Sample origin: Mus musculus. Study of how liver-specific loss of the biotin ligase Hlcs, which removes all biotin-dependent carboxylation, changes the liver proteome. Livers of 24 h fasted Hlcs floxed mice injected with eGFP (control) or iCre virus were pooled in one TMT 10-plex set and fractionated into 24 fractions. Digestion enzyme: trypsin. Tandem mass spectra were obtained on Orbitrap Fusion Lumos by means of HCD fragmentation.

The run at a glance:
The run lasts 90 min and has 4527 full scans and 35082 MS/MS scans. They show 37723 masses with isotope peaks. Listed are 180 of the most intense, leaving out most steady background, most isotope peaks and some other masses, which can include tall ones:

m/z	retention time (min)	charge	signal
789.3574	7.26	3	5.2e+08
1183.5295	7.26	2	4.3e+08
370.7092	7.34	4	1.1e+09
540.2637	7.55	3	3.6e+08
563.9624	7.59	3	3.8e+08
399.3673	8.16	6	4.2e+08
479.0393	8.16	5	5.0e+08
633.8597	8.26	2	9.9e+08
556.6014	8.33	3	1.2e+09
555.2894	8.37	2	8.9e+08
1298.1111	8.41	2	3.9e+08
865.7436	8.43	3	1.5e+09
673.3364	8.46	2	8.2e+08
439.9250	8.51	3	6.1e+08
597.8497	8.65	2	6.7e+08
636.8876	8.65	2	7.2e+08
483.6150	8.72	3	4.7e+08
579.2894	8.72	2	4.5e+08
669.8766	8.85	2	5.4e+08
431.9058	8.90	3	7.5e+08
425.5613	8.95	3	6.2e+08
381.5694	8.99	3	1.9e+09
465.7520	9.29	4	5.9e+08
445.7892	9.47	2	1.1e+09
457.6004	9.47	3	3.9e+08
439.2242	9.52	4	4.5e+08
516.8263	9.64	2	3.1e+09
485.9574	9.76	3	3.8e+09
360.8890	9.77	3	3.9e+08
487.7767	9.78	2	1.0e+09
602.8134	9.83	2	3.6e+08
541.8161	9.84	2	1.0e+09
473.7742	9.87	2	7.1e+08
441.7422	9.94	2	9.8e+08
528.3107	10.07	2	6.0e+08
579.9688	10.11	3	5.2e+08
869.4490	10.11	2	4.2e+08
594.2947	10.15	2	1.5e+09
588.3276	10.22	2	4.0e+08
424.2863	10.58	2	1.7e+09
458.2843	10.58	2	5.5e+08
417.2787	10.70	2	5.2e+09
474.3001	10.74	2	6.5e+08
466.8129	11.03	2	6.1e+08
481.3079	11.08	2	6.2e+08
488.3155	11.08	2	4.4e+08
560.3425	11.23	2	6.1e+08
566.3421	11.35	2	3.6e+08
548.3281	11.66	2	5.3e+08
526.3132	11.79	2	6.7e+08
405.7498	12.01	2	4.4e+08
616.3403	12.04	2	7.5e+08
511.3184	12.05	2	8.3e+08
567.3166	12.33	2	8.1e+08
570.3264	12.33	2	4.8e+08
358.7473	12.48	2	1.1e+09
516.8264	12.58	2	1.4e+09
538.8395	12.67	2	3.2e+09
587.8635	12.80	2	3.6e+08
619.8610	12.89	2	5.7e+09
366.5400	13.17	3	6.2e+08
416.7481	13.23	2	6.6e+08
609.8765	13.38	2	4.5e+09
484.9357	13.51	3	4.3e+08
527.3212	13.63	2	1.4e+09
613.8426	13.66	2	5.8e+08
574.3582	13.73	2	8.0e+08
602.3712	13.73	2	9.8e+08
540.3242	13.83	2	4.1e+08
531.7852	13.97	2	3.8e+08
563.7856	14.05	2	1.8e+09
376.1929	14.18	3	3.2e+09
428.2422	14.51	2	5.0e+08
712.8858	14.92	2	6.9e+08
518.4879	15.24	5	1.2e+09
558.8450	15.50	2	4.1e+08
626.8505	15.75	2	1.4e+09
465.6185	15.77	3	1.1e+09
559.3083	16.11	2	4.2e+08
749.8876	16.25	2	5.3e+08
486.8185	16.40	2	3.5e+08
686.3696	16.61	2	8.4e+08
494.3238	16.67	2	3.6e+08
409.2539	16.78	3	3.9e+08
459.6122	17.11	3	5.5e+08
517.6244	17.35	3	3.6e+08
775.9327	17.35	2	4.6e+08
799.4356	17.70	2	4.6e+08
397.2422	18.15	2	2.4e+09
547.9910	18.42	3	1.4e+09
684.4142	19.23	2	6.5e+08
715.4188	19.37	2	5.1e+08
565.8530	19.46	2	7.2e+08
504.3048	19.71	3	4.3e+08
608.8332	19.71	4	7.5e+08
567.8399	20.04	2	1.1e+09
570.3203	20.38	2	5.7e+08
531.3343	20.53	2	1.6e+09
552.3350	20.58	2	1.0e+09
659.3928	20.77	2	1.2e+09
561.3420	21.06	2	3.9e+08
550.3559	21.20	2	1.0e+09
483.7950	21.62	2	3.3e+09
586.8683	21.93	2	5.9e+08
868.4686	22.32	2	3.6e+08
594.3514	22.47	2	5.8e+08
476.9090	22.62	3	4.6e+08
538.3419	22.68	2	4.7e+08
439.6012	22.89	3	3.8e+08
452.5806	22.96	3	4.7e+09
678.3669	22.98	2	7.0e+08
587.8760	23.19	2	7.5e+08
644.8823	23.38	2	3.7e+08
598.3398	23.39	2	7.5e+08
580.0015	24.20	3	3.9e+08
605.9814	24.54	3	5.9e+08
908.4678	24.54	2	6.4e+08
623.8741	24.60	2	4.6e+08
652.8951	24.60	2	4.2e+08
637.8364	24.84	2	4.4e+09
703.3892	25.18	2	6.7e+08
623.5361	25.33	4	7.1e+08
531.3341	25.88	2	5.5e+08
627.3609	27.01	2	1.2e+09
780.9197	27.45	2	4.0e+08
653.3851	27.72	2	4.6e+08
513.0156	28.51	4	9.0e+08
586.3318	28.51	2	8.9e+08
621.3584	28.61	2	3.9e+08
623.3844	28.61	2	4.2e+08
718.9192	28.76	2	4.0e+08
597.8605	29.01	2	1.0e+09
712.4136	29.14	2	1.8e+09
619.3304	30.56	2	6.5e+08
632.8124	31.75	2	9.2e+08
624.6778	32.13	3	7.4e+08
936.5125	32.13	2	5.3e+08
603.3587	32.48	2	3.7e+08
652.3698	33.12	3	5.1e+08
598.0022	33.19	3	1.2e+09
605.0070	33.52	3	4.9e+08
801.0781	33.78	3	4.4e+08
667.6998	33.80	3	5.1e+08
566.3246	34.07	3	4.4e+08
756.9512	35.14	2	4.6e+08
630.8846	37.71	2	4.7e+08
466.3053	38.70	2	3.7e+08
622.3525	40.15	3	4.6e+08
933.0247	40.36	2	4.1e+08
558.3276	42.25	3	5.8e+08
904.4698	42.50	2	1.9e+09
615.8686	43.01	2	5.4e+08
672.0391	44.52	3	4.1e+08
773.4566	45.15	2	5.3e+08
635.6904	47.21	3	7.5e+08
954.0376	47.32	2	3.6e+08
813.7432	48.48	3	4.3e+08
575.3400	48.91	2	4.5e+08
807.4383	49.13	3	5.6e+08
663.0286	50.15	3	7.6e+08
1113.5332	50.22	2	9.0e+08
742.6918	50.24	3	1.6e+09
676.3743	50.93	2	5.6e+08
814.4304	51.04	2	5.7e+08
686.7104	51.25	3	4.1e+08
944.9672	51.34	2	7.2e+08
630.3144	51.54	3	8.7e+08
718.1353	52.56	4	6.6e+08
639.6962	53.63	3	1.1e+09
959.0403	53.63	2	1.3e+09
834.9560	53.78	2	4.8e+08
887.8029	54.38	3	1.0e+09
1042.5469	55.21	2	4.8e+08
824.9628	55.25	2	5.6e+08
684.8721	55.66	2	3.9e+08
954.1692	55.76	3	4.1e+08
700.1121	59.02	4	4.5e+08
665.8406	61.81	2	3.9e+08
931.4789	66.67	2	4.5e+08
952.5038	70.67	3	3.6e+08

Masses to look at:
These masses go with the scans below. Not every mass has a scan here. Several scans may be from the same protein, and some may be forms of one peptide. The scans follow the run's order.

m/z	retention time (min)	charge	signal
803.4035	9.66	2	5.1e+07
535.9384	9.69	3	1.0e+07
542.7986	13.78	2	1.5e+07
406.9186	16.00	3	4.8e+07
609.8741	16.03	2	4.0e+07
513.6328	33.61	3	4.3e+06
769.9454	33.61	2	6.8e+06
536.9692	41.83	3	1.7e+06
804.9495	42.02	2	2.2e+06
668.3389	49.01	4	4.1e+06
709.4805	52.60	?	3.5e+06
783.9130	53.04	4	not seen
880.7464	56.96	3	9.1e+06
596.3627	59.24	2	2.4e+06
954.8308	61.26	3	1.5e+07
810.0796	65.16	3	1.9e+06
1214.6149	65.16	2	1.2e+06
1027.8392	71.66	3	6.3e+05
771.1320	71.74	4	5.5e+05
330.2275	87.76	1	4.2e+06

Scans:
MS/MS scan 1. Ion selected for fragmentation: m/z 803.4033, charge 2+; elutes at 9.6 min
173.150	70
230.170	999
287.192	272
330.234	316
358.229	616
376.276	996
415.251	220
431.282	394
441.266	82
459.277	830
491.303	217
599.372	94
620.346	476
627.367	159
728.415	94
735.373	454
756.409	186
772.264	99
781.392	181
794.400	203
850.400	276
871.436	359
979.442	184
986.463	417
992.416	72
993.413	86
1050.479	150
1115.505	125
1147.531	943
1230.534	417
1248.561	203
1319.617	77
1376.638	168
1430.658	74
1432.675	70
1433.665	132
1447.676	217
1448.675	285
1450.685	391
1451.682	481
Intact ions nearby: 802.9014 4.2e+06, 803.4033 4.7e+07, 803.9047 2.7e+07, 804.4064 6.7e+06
Potential peptides: {"(tmt)-GATPAEDDEDK(tmt)": "secure"}
Source protein: Elongation factor 1-delta (Eef1d, P57776)
Labelled peaks:
173.150	70 none
230.170	999 whole tag
287.192	272 b1
330.234	316 a2
358.229	616 b2
376.276	996 y1
415.251	220 none
431.282	394 a3
441.266	82 b3-H2O
459.277	830 b3
491.303	217 y2
599.372	94 a5
620.346	476 y3
627.367	159 b5
728.415	94 a6
735.373	454 y4
756.409	186 b6
772.264	99 none
781.392	181 none
794.400	203 p-H2O++
850.400	276 y5
871.436	359 b7
979.442	184 y6
986.463	417 b8
992.416	72 none
993.413	86 none
1050.479	150 y7
1115.505	125 b9
1147.531	943 y8
1230.534	417 b10
1248.561	203 none
1319.617	77 y10
1376.638	168 none
1430.658	74 none
1432.675	70 none
1433.665	132 none
1447.676	217 none
1448.675	285 none
1450.685	391 none
1451.682	481 none

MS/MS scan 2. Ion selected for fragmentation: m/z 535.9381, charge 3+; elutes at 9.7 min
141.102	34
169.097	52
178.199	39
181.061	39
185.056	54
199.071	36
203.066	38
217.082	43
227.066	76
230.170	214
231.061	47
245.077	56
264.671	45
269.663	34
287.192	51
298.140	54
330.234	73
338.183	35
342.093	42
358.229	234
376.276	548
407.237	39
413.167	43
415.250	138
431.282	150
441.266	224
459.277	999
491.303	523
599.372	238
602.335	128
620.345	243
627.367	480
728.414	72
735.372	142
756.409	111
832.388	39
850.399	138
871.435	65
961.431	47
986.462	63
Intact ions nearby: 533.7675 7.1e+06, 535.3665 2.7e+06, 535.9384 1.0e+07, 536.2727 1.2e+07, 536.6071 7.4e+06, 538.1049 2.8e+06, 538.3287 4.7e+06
Same neutral mass as scan 1, in a different charge state and at about the same time. Recurring here: that scan's b6, b7, b8, y1, y2, y3, y4 and y5.
Potential peptides: {"(tmt)-GATPAEDDEDK(tmt)": "secure"}
Source protein: Elongation factor 1-delta (Eef1d, P57776)
Labelled peaks:
141.102	34 int(PA-CO)
169.097	52 int(PA)
178.199	39 none
181.061	39 none
185.056	54 none
199.071	36 none
203.066	38 int(DD-CO)
217.082	43 int(ED-CO)
227.066	76 int(ED-H2O)
230.170	214 whole tag
231.061	47 int(DD)
245.077	56 int(ED)
264.671	45 none
269.663	34 none
287.192	51 b1
298.140	54 int(PAE)
330.234	73 a2
338.183	35 none
342.093	42 none
358.229	234 b2
376.276	548 y1
407.237	39 none
413.167	43 int(PAED)
415.250	138 none
431.282	150 a3
441.266	224 b3-H2O
459.277	999 b3
491.303	523 y2
599.372	238 a5
602.335	128 y3-H2O
620.345	243 y3
627.367	480 b5
728.414	72 a6
735.372	142 y4
756.409	111 b6
832.388	39 y5-H2O
850.399	138 y5
871.435	65 b7
961.431	47 y6-H2O
986.462	63 b8

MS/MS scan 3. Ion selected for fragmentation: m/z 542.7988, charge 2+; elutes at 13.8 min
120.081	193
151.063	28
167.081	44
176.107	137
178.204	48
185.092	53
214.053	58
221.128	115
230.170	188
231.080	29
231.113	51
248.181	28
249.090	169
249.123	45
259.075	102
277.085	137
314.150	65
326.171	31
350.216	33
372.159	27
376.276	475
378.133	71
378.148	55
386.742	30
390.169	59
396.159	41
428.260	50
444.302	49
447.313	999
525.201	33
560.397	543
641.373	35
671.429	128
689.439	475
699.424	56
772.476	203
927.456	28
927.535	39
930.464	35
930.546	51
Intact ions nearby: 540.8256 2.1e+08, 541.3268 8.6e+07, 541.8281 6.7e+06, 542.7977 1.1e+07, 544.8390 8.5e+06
Potential peptides: {"FTM(ox)ELAK(tmt)": "secure"}
Source protein: Glutamate dehydrogenase 1, mitochondrial (Glud1, P26443)
Labelled peaks:
120.081	193 Imm-F
151.063	28 none
167.081	44 none
176.107	137 none
178.204	48 none
185.092	53 none
214.053	58 none
221.128	115 a2
230.170	188 whole tag
231.080	29 int(TM(ox)-H2O)
231.113	51 b2-H2O
248.181	28 none
249.090	169 int(TM(ox))
249.123	45 b2
259.075	102 int(M(ox)E-H2O)
277.085	137 int(M(ox)E)
314.150	65 none
326.171	31 none
350.216	33 none
372.159	27 int(M(ox)EL-H2O)
376.276	475 y1
378.133	71 int(TM(ox)E)
378.148	55 b3-H2O
386.742	30 none
390.169	59 int(M(ox)EL)
396.159	41 b3
428.260	50 none
444.302	49 none
447.313	999 y2
525.201	33 b4
560.397	543 y3
641.373	35 none
671.429	128 y4-H2O
689.439	475 y4
699.424	56 none
772.476	203 y5-CH4SO
927.456	28 none
927.535	39 none
930.464	35 none
930.546	51 none

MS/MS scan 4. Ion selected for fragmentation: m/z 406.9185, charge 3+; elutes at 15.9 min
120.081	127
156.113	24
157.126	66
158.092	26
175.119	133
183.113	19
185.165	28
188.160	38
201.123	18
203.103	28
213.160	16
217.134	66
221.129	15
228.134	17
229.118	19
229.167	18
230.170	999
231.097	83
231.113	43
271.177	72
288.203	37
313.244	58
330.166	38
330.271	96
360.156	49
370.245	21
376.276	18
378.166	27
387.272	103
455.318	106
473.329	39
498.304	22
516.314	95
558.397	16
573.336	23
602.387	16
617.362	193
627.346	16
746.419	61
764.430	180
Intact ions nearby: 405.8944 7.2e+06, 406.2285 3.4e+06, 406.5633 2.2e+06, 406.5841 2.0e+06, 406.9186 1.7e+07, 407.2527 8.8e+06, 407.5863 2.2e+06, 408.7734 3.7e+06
Potential peptides: {"K(tmt)PFTEVIR": "probable"}
Source protein: Alanine aminotransferase 1 (Gpt, Q8QZR5) (or a close relative)
Labelled peaks:
120.081	127 Imm-F
156.113	24 none
157.126	66 none
158.092	26 y1-NH3
175.119	133 y1
183.113	19 none
185.165	28 int(VI-CO)
188.160	38 none
201.123	18 int(EV-CO)
203.103	28 int(TE-CO)
213.160	16 int(VI)
217.134	66 none
221.129	15 none
228.134	17 none
229.118	19 int(EV)
229.167	18 none
230.170	999 whole tag
231.097	83 int(TE)
231.113	43 none
271.177	72 y2-NH3
288.203	37 y2
313.244	58 none
330.166	38 int(TEV)
330.271	96 a1
360.156	49 int(FTE-H2O)
370.245	21 y3-NH3
376.276	18 none
378.166	27 int(FTE)
387.272	103 y3
455.318	106 b2
473.329	39 none
498.304	22 y4-H2O
516.314	95 y4
558.397	16 none
573.336	23 none
602.387	16 b3
617.362	193 y5
627.346	16 none
746.419	61 y6-H2O
764.430	180 y6

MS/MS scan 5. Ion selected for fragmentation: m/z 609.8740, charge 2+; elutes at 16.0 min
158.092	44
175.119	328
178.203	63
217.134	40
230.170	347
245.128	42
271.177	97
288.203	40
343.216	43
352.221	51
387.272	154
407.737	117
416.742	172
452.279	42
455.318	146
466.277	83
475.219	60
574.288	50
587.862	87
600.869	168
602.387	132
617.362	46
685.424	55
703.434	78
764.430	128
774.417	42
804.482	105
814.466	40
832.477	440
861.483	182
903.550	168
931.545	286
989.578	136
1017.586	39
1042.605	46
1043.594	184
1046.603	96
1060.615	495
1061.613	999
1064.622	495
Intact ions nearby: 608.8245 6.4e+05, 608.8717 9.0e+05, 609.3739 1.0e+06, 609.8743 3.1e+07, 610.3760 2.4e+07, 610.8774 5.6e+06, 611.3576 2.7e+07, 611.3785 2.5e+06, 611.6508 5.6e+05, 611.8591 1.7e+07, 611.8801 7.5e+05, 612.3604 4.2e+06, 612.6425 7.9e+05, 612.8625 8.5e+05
Potential peptides: {"(tmt)-KPFTEVIR": "uncertain", "K(tmt)PFTEVIR": "uncertain"}
These differ only in where the modification sits.
Source protein: Alanine aminotransferase 1 (Gpt, Q8QZR5) (or a close relative)
Labelled peaks for the leading candidate:
158.092	44 y1-NH3
175.119	328 y1
178.203	63 none
217.134	40 int(PF-CO)
230.170	347 whole tag
245.128	42 int(PF)
271.177	97 y2-NH3
288.203	40 y2
343.216	43 b4-H2O++
352.221	51 b4++
387.272	154 y3
407.737	117 b5-H2O++
416.742	172 b5++
452.279	42 none
455.318	146 b2
466.277	83 b6++
475.219	60 int(PFTE)
574.288	50 int(PFTEV)
587.862	87 none
600.869	168 p-H2O++
602.387	132 b3
617.362	46 y5
685.424	55 b4-H2O
703.434	78 b4
764.430	128 y6
774.417	42 none
804.482	105 a5
814.466	40 b5-H2O
832.477	440 b5
861.483	182 y7
903.550	168 a6
931.545	286 b6
989.578	136 none
1017.586	39 none
1042.605	46 none
1043.594	184 none
1046.603	96 none
1060.615	495 none
1061.613	999 none
1064.622	495 none

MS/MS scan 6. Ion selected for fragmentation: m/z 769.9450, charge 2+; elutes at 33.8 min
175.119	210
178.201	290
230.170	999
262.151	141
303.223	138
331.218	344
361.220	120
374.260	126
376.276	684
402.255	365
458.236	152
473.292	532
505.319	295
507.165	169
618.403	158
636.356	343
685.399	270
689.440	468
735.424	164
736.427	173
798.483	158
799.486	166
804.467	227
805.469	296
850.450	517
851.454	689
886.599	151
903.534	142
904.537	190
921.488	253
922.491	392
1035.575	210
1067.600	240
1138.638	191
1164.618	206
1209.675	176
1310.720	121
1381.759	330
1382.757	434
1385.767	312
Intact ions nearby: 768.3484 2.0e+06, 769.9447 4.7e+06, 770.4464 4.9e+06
Potential peptides: {"(tmt)-TAAYVN(deam)AIEK(tmt)": "secure"}
Source protein: Glutamate dehydrogenase 1, mitochondrial (Glud1, P26443)
Labelled peaks:
175.119	210 none
178.201	290 none
230.170	999 whole tag
262.151	141 none
303.223	138 a1
331.218	344 b1
361.220	120 none
374.260	126 a2
376.276	684 y1
402.255	365 b2
458.236	152 none
473.292	532 b3
505.319	295 y2
507.165	169 none
618.403	158 y3
636.356	343 b4
685.399	270 none
689.440	468 y4
735.424	164 b5
736.427	173 none
798.483	158 none
799.486	166 none
804.467	227 y5
805.469	296 none
850.450	517 b6
851.454	689 none
886.599	151 none
903.534	142 y6
904.537	190 none
921.488	253 b7
922.491	392 none
1035.575	210 none
1067.600	240 none
1138.638	191 none
1164.618	206 none
1209.675	176 none
1310.720	121 none
1381.759	330 none
1382.757	434 none
1385.767	312 none

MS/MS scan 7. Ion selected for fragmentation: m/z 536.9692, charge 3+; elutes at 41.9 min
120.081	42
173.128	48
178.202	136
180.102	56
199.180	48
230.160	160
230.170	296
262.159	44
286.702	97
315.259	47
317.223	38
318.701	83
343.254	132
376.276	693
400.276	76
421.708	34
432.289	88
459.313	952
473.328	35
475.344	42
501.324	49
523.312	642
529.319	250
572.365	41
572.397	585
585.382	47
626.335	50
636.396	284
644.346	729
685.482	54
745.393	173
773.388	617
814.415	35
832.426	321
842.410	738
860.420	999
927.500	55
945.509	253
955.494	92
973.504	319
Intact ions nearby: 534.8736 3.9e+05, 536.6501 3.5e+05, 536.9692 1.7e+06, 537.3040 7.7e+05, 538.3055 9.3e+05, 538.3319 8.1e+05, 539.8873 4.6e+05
Potential peptides: {"(tmt)-LGEDESLLM(ox)K(tmt)": "secure"}
Source protein: Serine/threonine-protein phosphatase 6 regulatory subunit 3 (Ppp6r3, Q922D4)
Labelled peaks:
120.081	42 none
173.128	48 none
178.202	136 none
180.102	56 none
199.180	48 none
230.160	160 y2-CH4SO++
230.170	296 whole tag
262.159	44 y2++
286.702	97 y3-CH4SO++
315.259	47 a1
317.223	38 none
318.701	83 y3++
343.254	132 b1
376.276	693 y1
400.276	76 b2
421.708	34 none
432.289	88 none
459.313	952 y2-CH4SO
473.328	35 none
475.344	42 none
501.324	49 a3
523.312	642 y2
529.319	250 b3
572.365	41 none
572.397	585 y3-CH4SO
585.382	47 none
626.335	50 b4-H2O
636.396	284 y3
644.346	729 b4
685.482	54 y4-CH4SO
745.393	173 a5
773.388	617 b5
814.415	35 none
832.426	321 a6
842.410	738 b6-H2O
860.420	999 b6
927.500	55 none
945.509	253 a7
955.494	92 b7-H2O
973.504	319 b7

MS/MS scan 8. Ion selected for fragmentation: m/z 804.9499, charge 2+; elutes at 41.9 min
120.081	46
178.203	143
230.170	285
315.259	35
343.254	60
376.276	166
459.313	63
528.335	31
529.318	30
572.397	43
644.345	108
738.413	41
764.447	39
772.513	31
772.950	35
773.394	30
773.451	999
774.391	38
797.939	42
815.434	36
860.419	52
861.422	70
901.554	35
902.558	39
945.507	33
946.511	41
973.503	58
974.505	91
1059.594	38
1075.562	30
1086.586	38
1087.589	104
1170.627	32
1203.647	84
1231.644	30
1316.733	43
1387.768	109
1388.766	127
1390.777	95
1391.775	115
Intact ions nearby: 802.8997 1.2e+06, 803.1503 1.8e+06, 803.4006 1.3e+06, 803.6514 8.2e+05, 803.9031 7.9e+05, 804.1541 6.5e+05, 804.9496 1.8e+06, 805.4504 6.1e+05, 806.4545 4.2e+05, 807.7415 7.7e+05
Same neutral mass as scan 7, at another charge and at about the same time. Recurring here: that scan's b1, b3, b4, b5, b6, b7 and y1.
Potential peptides: {"(tmt)-LGEDESLLM(ox)K(tmt)": "secure"}
Source protein: Serine/threonine-protein phosphatase 6 regulatory subunit 3 (Ppp6r3, Q922D4)
Labelled peaks:
120.081	46 none
178.203	143 none
230.170	285 whole tag
315.259	35 a1
343.254	60 b1
376.276	166 y1
459.313	63 y2-CH4SO
528.335	31 none
529.318	30 b3
572.397	43 y3-CH4SO
644.345	108 b4
738.413	41 none
764.447	39 none
772.513	31 y5-CH4SO
772.950	35 p-CH4SO++
773.394	30 b5
773.451	999 none
774.391	38 none
797.939	42 none
815.434	36 none
860.419	52 b6
861.422	70 none
901.554	35 y6-CH4SO
902.558	39 y6-CH4SO iso1
945.507	33 a7
946.511	41 none
973.503	58 b7
974.505	91 none
1059.594	38 none
1075.562	30 none
1086.586	38 b8
1087.589	104 none
1170.627	32 none
1203.647	84 none
1231.644	30 none
1316.733	43 none
1387.768	109 none
1388.766	127 none
1390.777	95 none
1391.775	115 none

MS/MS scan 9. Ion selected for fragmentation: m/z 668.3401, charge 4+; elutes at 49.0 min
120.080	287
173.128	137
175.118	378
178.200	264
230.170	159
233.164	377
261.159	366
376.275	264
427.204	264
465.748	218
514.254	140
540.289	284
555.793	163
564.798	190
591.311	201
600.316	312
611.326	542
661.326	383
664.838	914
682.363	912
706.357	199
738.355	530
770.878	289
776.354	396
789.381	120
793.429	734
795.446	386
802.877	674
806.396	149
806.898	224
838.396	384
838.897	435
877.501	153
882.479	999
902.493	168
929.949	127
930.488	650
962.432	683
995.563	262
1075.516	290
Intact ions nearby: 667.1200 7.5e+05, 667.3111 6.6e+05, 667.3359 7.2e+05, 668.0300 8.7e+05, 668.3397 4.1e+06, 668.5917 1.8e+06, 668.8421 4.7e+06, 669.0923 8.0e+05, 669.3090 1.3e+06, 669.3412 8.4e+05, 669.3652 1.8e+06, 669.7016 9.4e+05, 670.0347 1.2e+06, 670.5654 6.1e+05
Potential peptides: {"(tmt)-LSFTDHPTAEM(ox)EAISLAALHDR": "secure"}
Source protein: Phosphoribosylformylglycinamidine synthase (Pfas, Q5SUR0)
Labelled peaks:
120.080	287 Imm-F
173.128	137 none
175.118	378 y1
178.200	264 none
230.170	159 whole tag
233.164	377 none
261.159	366 none
376.275	264 none
427.204	264 y3
465.748	218 b6++
514.254	140 none
540.289	284 y4
555.793	163 b8-H2O++
564.798	190 b8++
591.311	201 b9-H2O++
600.316	312 b9++
611.326	542 y5
661.326	383 none
664.838	914 b10++
682.363	912 y6
706.357	199 none
738.355	530 b11++
770.878	289 none
776.354	396 none
789.381	120 none
793.429	734 b5
795.446	386 y7
802.877	674 b12++
806.396	149 none
806.898	224 none
838.396	384 b13++
838.897	435 b13++ iso1
877.501	153 none
882.479	999 y8
902.493	168 a6
929.949	127 none
930.488	650 b6
962.432	683 none
995.563	262 y9
1075.516	290 none

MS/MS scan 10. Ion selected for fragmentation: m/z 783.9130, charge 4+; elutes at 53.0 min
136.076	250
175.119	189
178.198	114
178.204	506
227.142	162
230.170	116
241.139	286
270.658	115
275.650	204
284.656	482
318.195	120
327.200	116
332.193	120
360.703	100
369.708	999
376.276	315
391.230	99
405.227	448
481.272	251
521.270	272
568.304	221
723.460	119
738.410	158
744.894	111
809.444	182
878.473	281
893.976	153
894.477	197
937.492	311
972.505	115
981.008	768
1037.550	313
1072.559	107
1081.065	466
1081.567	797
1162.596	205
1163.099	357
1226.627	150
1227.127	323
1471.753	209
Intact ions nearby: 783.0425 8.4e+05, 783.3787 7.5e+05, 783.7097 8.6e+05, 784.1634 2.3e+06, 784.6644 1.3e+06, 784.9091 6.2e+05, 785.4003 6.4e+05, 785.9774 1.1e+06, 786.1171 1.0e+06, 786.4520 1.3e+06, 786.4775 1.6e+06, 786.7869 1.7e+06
Potential peptides: {"(tmt)-GGHSLGAYSISSGIQPIREDVAQYIER": "secure"}
Source protein: Alanine aminotransferase 1 (Gpt, Q8QZR5)
Labelled peaks:
136.076	250 Imm-Y
175.119	189 y1
178.198	114 none
178.204	506 none
227.142	162 none
230.170	116 whole tag
241.139	286 b3++
270.658	115 none
275.650	204 b4-H2O++
284.656	482 b4++
318.195	120 none
327.200	116 none
332.193	120 b5-H2O++
360.703	100 b6-H2O++
369.708	999 b6++
376.276	315 none
391.230	99 none
405.227	448 b7++
481.272	251 b3
521.270	272 b9-H2O++
568.304	221 b4
723.460	119 none
738.410	158 b6
744.894	111 y12++
809.444	182 b7
878.473	281 y7
893.976	153 y15++
894.477	197 y15++ iso1
937.492	311 y16++
972.505	115 b8
981.008	768 y17++
1037.550	313 y18++
1072.559	107 y19-NH3++
1081.065	466 y19++
1081.567	797 y19++ iso1
1162.596	205 y20++
1163.099	357 y20++ iso1
1226.627	150 y22++
1227.127	323 y22++ iso1
1471.753	209 y12-NH3

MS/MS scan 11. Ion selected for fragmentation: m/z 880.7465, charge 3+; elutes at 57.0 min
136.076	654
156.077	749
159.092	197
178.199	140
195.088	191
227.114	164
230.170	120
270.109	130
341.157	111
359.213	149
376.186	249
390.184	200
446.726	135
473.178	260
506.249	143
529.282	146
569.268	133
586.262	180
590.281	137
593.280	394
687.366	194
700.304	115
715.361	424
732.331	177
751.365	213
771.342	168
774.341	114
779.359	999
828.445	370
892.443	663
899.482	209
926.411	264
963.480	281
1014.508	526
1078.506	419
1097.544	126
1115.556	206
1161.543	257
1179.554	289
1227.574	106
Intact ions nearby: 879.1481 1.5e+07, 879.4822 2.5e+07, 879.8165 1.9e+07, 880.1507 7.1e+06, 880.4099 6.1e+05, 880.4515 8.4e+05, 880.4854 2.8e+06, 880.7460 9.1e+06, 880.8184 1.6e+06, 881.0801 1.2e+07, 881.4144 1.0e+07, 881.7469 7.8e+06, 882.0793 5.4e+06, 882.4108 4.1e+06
Potential peptides: {"(tmt)-EM(ox)SWIADTYASTIGHYDINAH": "secure"}
Source protein: Glutamate dehydrogenase 1, mitochondrial (Glud1, P26443)
Labelled peaks:
136.076	654 Imm-Y
156.077	749 y1
159.092	197 Imm-W
178.199	140 none
195.088	191 int(GH)
227.114	164 y2
230.170	120 whole tag
270.109	130 none
341.157	111 y3
359.213	149 b1
376.186	249 none
390.184	200 none
446.726	135 none
473.178	260 int(GHYD)
506.249	143 b2
529.282	146 b3-CH4SO
569.268	133 y5
586.262	180 none
590.281	137 none
593.280	394 b3
687.366	194 none
700.304	115 none
715.361	424 b4-CH4SO
732.331	177 y6
751.365	213 a4
771.342	168 none
774.341	114 none
779.359	999 b4
828.445	370 b5-CH4SO
892.443	663 b5
899.482	209 b6-CH4SO
926.411	264 y8
963.480	281 b6
1014.508	526 b7-CH4SO
1078.506	419 b7
1097.544	126 none
1115.556	206 b8-CH4SO
1161.543	257 b8-H2O
1179.554	289 b8
1227.574	106 y11

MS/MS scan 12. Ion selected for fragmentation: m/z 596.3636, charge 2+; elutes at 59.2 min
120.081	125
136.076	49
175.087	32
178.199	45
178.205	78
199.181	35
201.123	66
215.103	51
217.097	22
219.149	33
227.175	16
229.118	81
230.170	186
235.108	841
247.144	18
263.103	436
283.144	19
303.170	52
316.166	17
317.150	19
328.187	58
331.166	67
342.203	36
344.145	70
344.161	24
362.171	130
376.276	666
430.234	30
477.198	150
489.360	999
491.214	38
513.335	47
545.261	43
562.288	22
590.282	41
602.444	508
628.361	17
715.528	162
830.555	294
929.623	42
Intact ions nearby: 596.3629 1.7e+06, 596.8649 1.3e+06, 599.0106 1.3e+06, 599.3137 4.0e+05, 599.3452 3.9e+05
Potential peptides: {"DFVDLIIK(tmt)": "secure"}
Source protein: Serine/threonine-protein phosphatase 6 regulatory subunit 3 (Ppp6r3, Q922D4)
Labelled peaks:
120.081	125 Imm-F
136.076	49 none
175.087	32 none
178.199	45 none
178.205	78 none
199.181	35 int(LI-CO)
201.123	66 int(DL-CO)
215.103	51 int(VD)
217.097	22 none
219.149	33 int(FV-CO)
227.175	16 int(LI)
229.118	81 int(DL)
230.170	186 whole tag
235.108	841 a2
247.144	18 int(FV)
263.103	436 b2
283.144	19 none
303.170	52 none
316.166	17 none
317.150	19 none
328.187	58 int(VDL)
331.166	67 none
342.203	36 int(DLI)
344.145	70 none
344.161	24 b3-H2O
362.171	130 b3
376.276	666 y1
430.234	30 none
477.198	150 b4
489.360	999 y2
491.214	38 none
513.335	47 none
545.261	43 none
562.288	22 a5
590.282	41 b5
602.444	508 y3
628.361	17 none
715.528	162 y4
830.555	294 y5
929.623	42 y6

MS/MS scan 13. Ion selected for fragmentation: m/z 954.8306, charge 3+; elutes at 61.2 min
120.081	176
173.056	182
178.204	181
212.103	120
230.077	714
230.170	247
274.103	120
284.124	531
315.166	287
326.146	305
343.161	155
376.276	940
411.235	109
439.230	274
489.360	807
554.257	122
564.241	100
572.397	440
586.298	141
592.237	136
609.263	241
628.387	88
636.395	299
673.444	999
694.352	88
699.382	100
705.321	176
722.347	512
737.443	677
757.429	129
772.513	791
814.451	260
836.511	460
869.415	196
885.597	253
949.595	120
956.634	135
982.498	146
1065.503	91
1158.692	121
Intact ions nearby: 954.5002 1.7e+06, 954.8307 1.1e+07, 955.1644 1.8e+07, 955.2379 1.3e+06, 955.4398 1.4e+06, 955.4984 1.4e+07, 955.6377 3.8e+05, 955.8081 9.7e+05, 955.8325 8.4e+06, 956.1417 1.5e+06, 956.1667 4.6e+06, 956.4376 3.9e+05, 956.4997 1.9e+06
Potential peptides: {"DGGIPADPNNIFLSTGASDAIVTM(ox)LK(tmt)": "probable"}
Source protein: Alanine aminotransferase 1 (Gpt, Q8QZR5)
Labelled peaks:
120.081	176 Imm-F
173.056	182 b2
178.204	181 none
212.103	120 none
230.077	714 b3
230.170	247 whole tag
274.103	120 int(ASD)
284.124	531 int(PAD)
315.166	287 a4
326.146	305 int(PNN)
343.161	155 b4
376.276	940 y1
411.235	109 none
439.230	274 int(PNNI)
489.360	807 y2
554.257	122 none
564.241	100 none
572.397	440 y3-CH4SO
586.298	141 int(PNNIF)
592.237	136 none
609.263	241 int(PADPNN)
628.387	88 none
636.395	299 y3
673.444	999 y4-CH4SO
694.352	88 none
699.382	100 int(PNNIFL)
705.321	176 b8-H2O
722.347	512 none
737.443	677 y4
757.429	129 none
772.513	791 y5-CH4SO
814.451	260 none
836.511	460 y5
869.415	196 none
885.597	253 y6-CH4SO
949.595	120 y6
956.634	135 y7-CH4SO
982.498	146 none
1065.503	91 none
1158.692	121 y9-CH4SO

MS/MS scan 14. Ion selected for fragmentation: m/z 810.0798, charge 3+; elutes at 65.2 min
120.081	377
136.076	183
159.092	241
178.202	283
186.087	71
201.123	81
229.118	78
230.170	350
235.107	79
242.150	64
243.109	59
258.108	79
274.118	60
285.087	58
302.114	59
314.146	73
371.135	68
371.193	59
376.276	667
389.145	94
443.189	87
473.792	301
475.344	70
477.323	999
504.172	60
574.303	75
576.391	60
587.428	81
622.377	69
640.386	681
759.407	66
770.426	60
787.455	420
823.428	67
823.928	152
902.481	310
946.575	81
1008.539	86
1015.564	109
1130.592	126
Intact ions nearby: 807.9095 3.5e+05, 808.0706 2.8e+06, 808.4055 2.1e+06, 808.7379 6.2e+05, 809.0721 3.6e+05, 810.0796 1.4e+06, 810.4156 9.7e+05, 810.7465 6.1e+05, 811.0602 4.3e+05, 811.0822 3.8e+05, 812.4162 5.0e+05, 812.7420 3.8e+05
Potential peptides: {"ANQELGLALDSWDLDFYTK(tmt)": "secure"}
Source protein: Phosphoribosylformylglycinamidine synthase (Pfas, Q5SUR0)
Labelled peaks:
120.081	377 Imm-F
136.076	183 Imm-Y
159.092	241 Imm-W
178.202	283 none
186.087	71 b2
201.123	81 int(LD-CO)
229.118	78 int(LD)
230.170	350 whole tag
235.107	79 none
242.150	64 int(GLA)
243.109	59 int(NQ)
258.108	79 int(QE)
274.118	60 int(SW)
285.087	58 none
302.114	59 int(WD)
314.146	73 b3
371.135	68 int(DSW-H2O)
371.193	59 int(QEL)
376.276	667 y1
389.145	94 int(DSW)
443.189	87 b4
473.792	301 none
475.344	70 none
477.323	999 y2
504.172	60 int(DSWD)
574.303	75 none
576.391	60 none
587.428	81 none
622.377	69 y3-H2O
640.386	681 y3
759.407	66 none
770.426	60 y4-NH3
787.455	420 y4
823.428	67 none
823.928	152 none
902.481	310 y5
946.575	81 none
1008.539	86 none
1015.564	109 y6
1130.592	126 y7

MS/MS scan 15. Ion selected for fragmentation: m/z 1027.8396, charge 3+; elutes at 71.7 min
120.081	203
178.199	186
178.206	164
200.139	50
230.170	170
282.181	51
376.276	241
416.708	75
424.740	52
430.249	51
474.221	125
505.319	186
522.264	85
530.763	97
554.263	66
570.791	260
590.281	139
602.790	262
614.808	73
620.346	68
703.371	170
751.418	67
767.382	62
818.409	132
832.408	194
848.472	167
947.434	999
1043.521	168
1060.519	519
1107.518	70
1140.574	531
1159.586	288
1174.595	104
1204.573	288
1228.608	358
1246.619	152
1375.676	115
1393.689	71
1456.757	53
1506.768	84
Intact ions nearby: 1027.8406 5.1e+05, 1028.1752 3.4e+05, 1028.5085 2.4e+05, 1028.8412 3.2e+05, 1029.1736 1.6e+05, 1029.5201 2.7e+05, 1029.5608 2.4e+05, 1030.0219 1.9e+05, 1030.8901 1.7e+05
Potential peptides: {"(tmt)-AEC(cam)LEDLVSFIIEEPPQDM(ox)DEK(tmt)": "secure"}
Source protein: Serine/threonine-protein phosphatase 6 regulatory subunit 3 (Ppp6r3, Q922D4)
Labelled peaks:
120.081	203 Imm-F
178.199	186 none
178.206	164 none
200.139	50 none
230.170	170 whole tag
282.181	51 none
376.276	241 y1
416.708	75 none
424.740	52 none
430.249	51 b2
474.221	125 none
505.319	186 y2
522.264	85 y7-CH4SO++
530.763	97 none
554.263	66 y7++
570.791	260 y8-CH4SO++
590.281	139 b3
602.790	262 y8++
614.808	73 none
620.346	68 y3
703.371	170 b4
751.418	67 none
767.382	62 y4
818.409	132 y5-CH4SO
832.408	194 b5
848.472	167 none
947.434	999 b6
1043.521	168 y7-CH4SO
1060.519	519 b7
1107.518	70 y7
1140.574	531 y8-CH4SO
1159.586	288 b8
1174.595	104 none
1204.573	288 y8
1228.608	358 b9-H2O
1246.619	152 b9
1375.676	115 b10-H2O
1393.689	71 b10
1456.757	53 none
1506.768	84 b11

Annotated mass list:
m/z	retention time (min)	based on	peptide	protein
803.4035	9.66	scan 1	(tmt)-GATPAEDDEDK(tmt)	Eef1d
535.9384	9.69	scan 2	(tmt)-GATPAEDDEDK(tmt)	Eef1d
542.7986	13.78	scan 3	FTM(ox)ELAK(tmt)	Glud1
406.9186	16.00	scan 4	K(tmt)PFTEVIR	Gpt (or a close relative)
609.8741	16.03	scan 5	(tmt)-KPFTEVIR (site uncertain)	Gpt (or a close relative)
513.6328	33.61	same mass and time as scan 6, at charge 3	(tmt)-TAAYVN(deam)AIEK(tmt)	Glud1
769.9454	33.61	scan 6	(tmt)-TAAYVN(deam)AIEK(tmt)	Glud1
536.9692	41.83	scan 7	(tmt)-LGEDESLLM(ox)K(tmt)	Ppp6r3
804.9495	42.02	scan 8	(tmt)-LGEDESLLM(ox)K(tmt)	Ppp6r3
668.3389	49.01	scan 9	(tmt)-LSFTDHPTAEM(ox)EAISLAALHDR	Pfas
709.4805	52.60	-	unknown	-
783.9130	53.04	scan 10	(tmt)-GGHSLGAYSISSGIQPIREDVAQYIER	Gpt
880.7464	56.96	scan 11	(tmt)-EM(ox)SWIADTYASTIGHYDINAH	Glud1
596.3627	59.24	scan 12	DFVDLIIK(tmt)	Ppp6r3
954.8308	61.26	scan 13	DGGIPADPNNIFLSTGASDAIVTM(ox)LK(tmt)	Gpt
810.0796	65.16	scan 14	ANQELGLALDSWDLDFYTK(tmt)	Pfas
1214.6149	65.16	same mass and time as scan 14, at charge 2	ANQELGLALDSWDLDFYTK(tmt)	Pfas
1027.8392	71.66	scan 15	(tmt)-AEC(cam)LEDLVSFIIEEPPQDM(ox)DEK(tmt)	Ppp6r3
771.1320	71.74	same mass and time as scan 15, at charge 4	(tmt)-AEC(cam)LEDLVSFIIEEPPQDM(ox)DEK(tmt)	Ppp6r3
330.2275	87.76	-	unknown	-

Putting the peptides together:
- Scans 3, 6 and 11: 3 peptides of Glutamate dehydrogenase 1, mitochondrial (Glud1, P26443). These scans cover residues 205-211, 232-252 and 536-545 of its 558 residues.
- Scans 4, 5, 10 and 13: 3 peptides of Alanine aminotransferase 1 (Gpt, Q8QZR5). These scans cover residues 58-65, 116-142 and 144-169 of its 496 residues. 1 of the peptides could also come from a close relative.
- Scans 7, 8, 12 and 15: 3 peptides of Serine/threonine-protein phosphatase 6 regulatory subunit 3 (Ppp6r3, Q922D4). These scans cover residues 51-72, 96-105 and 148-155 of its 844 residues.
- Scans 9 and 14: 2 peptides of Phosphoribosylformylglycinamidine synthase (Pfas, Q5SUR0). These scans cover residues 127-148 and 187-205 of its 1337 residues.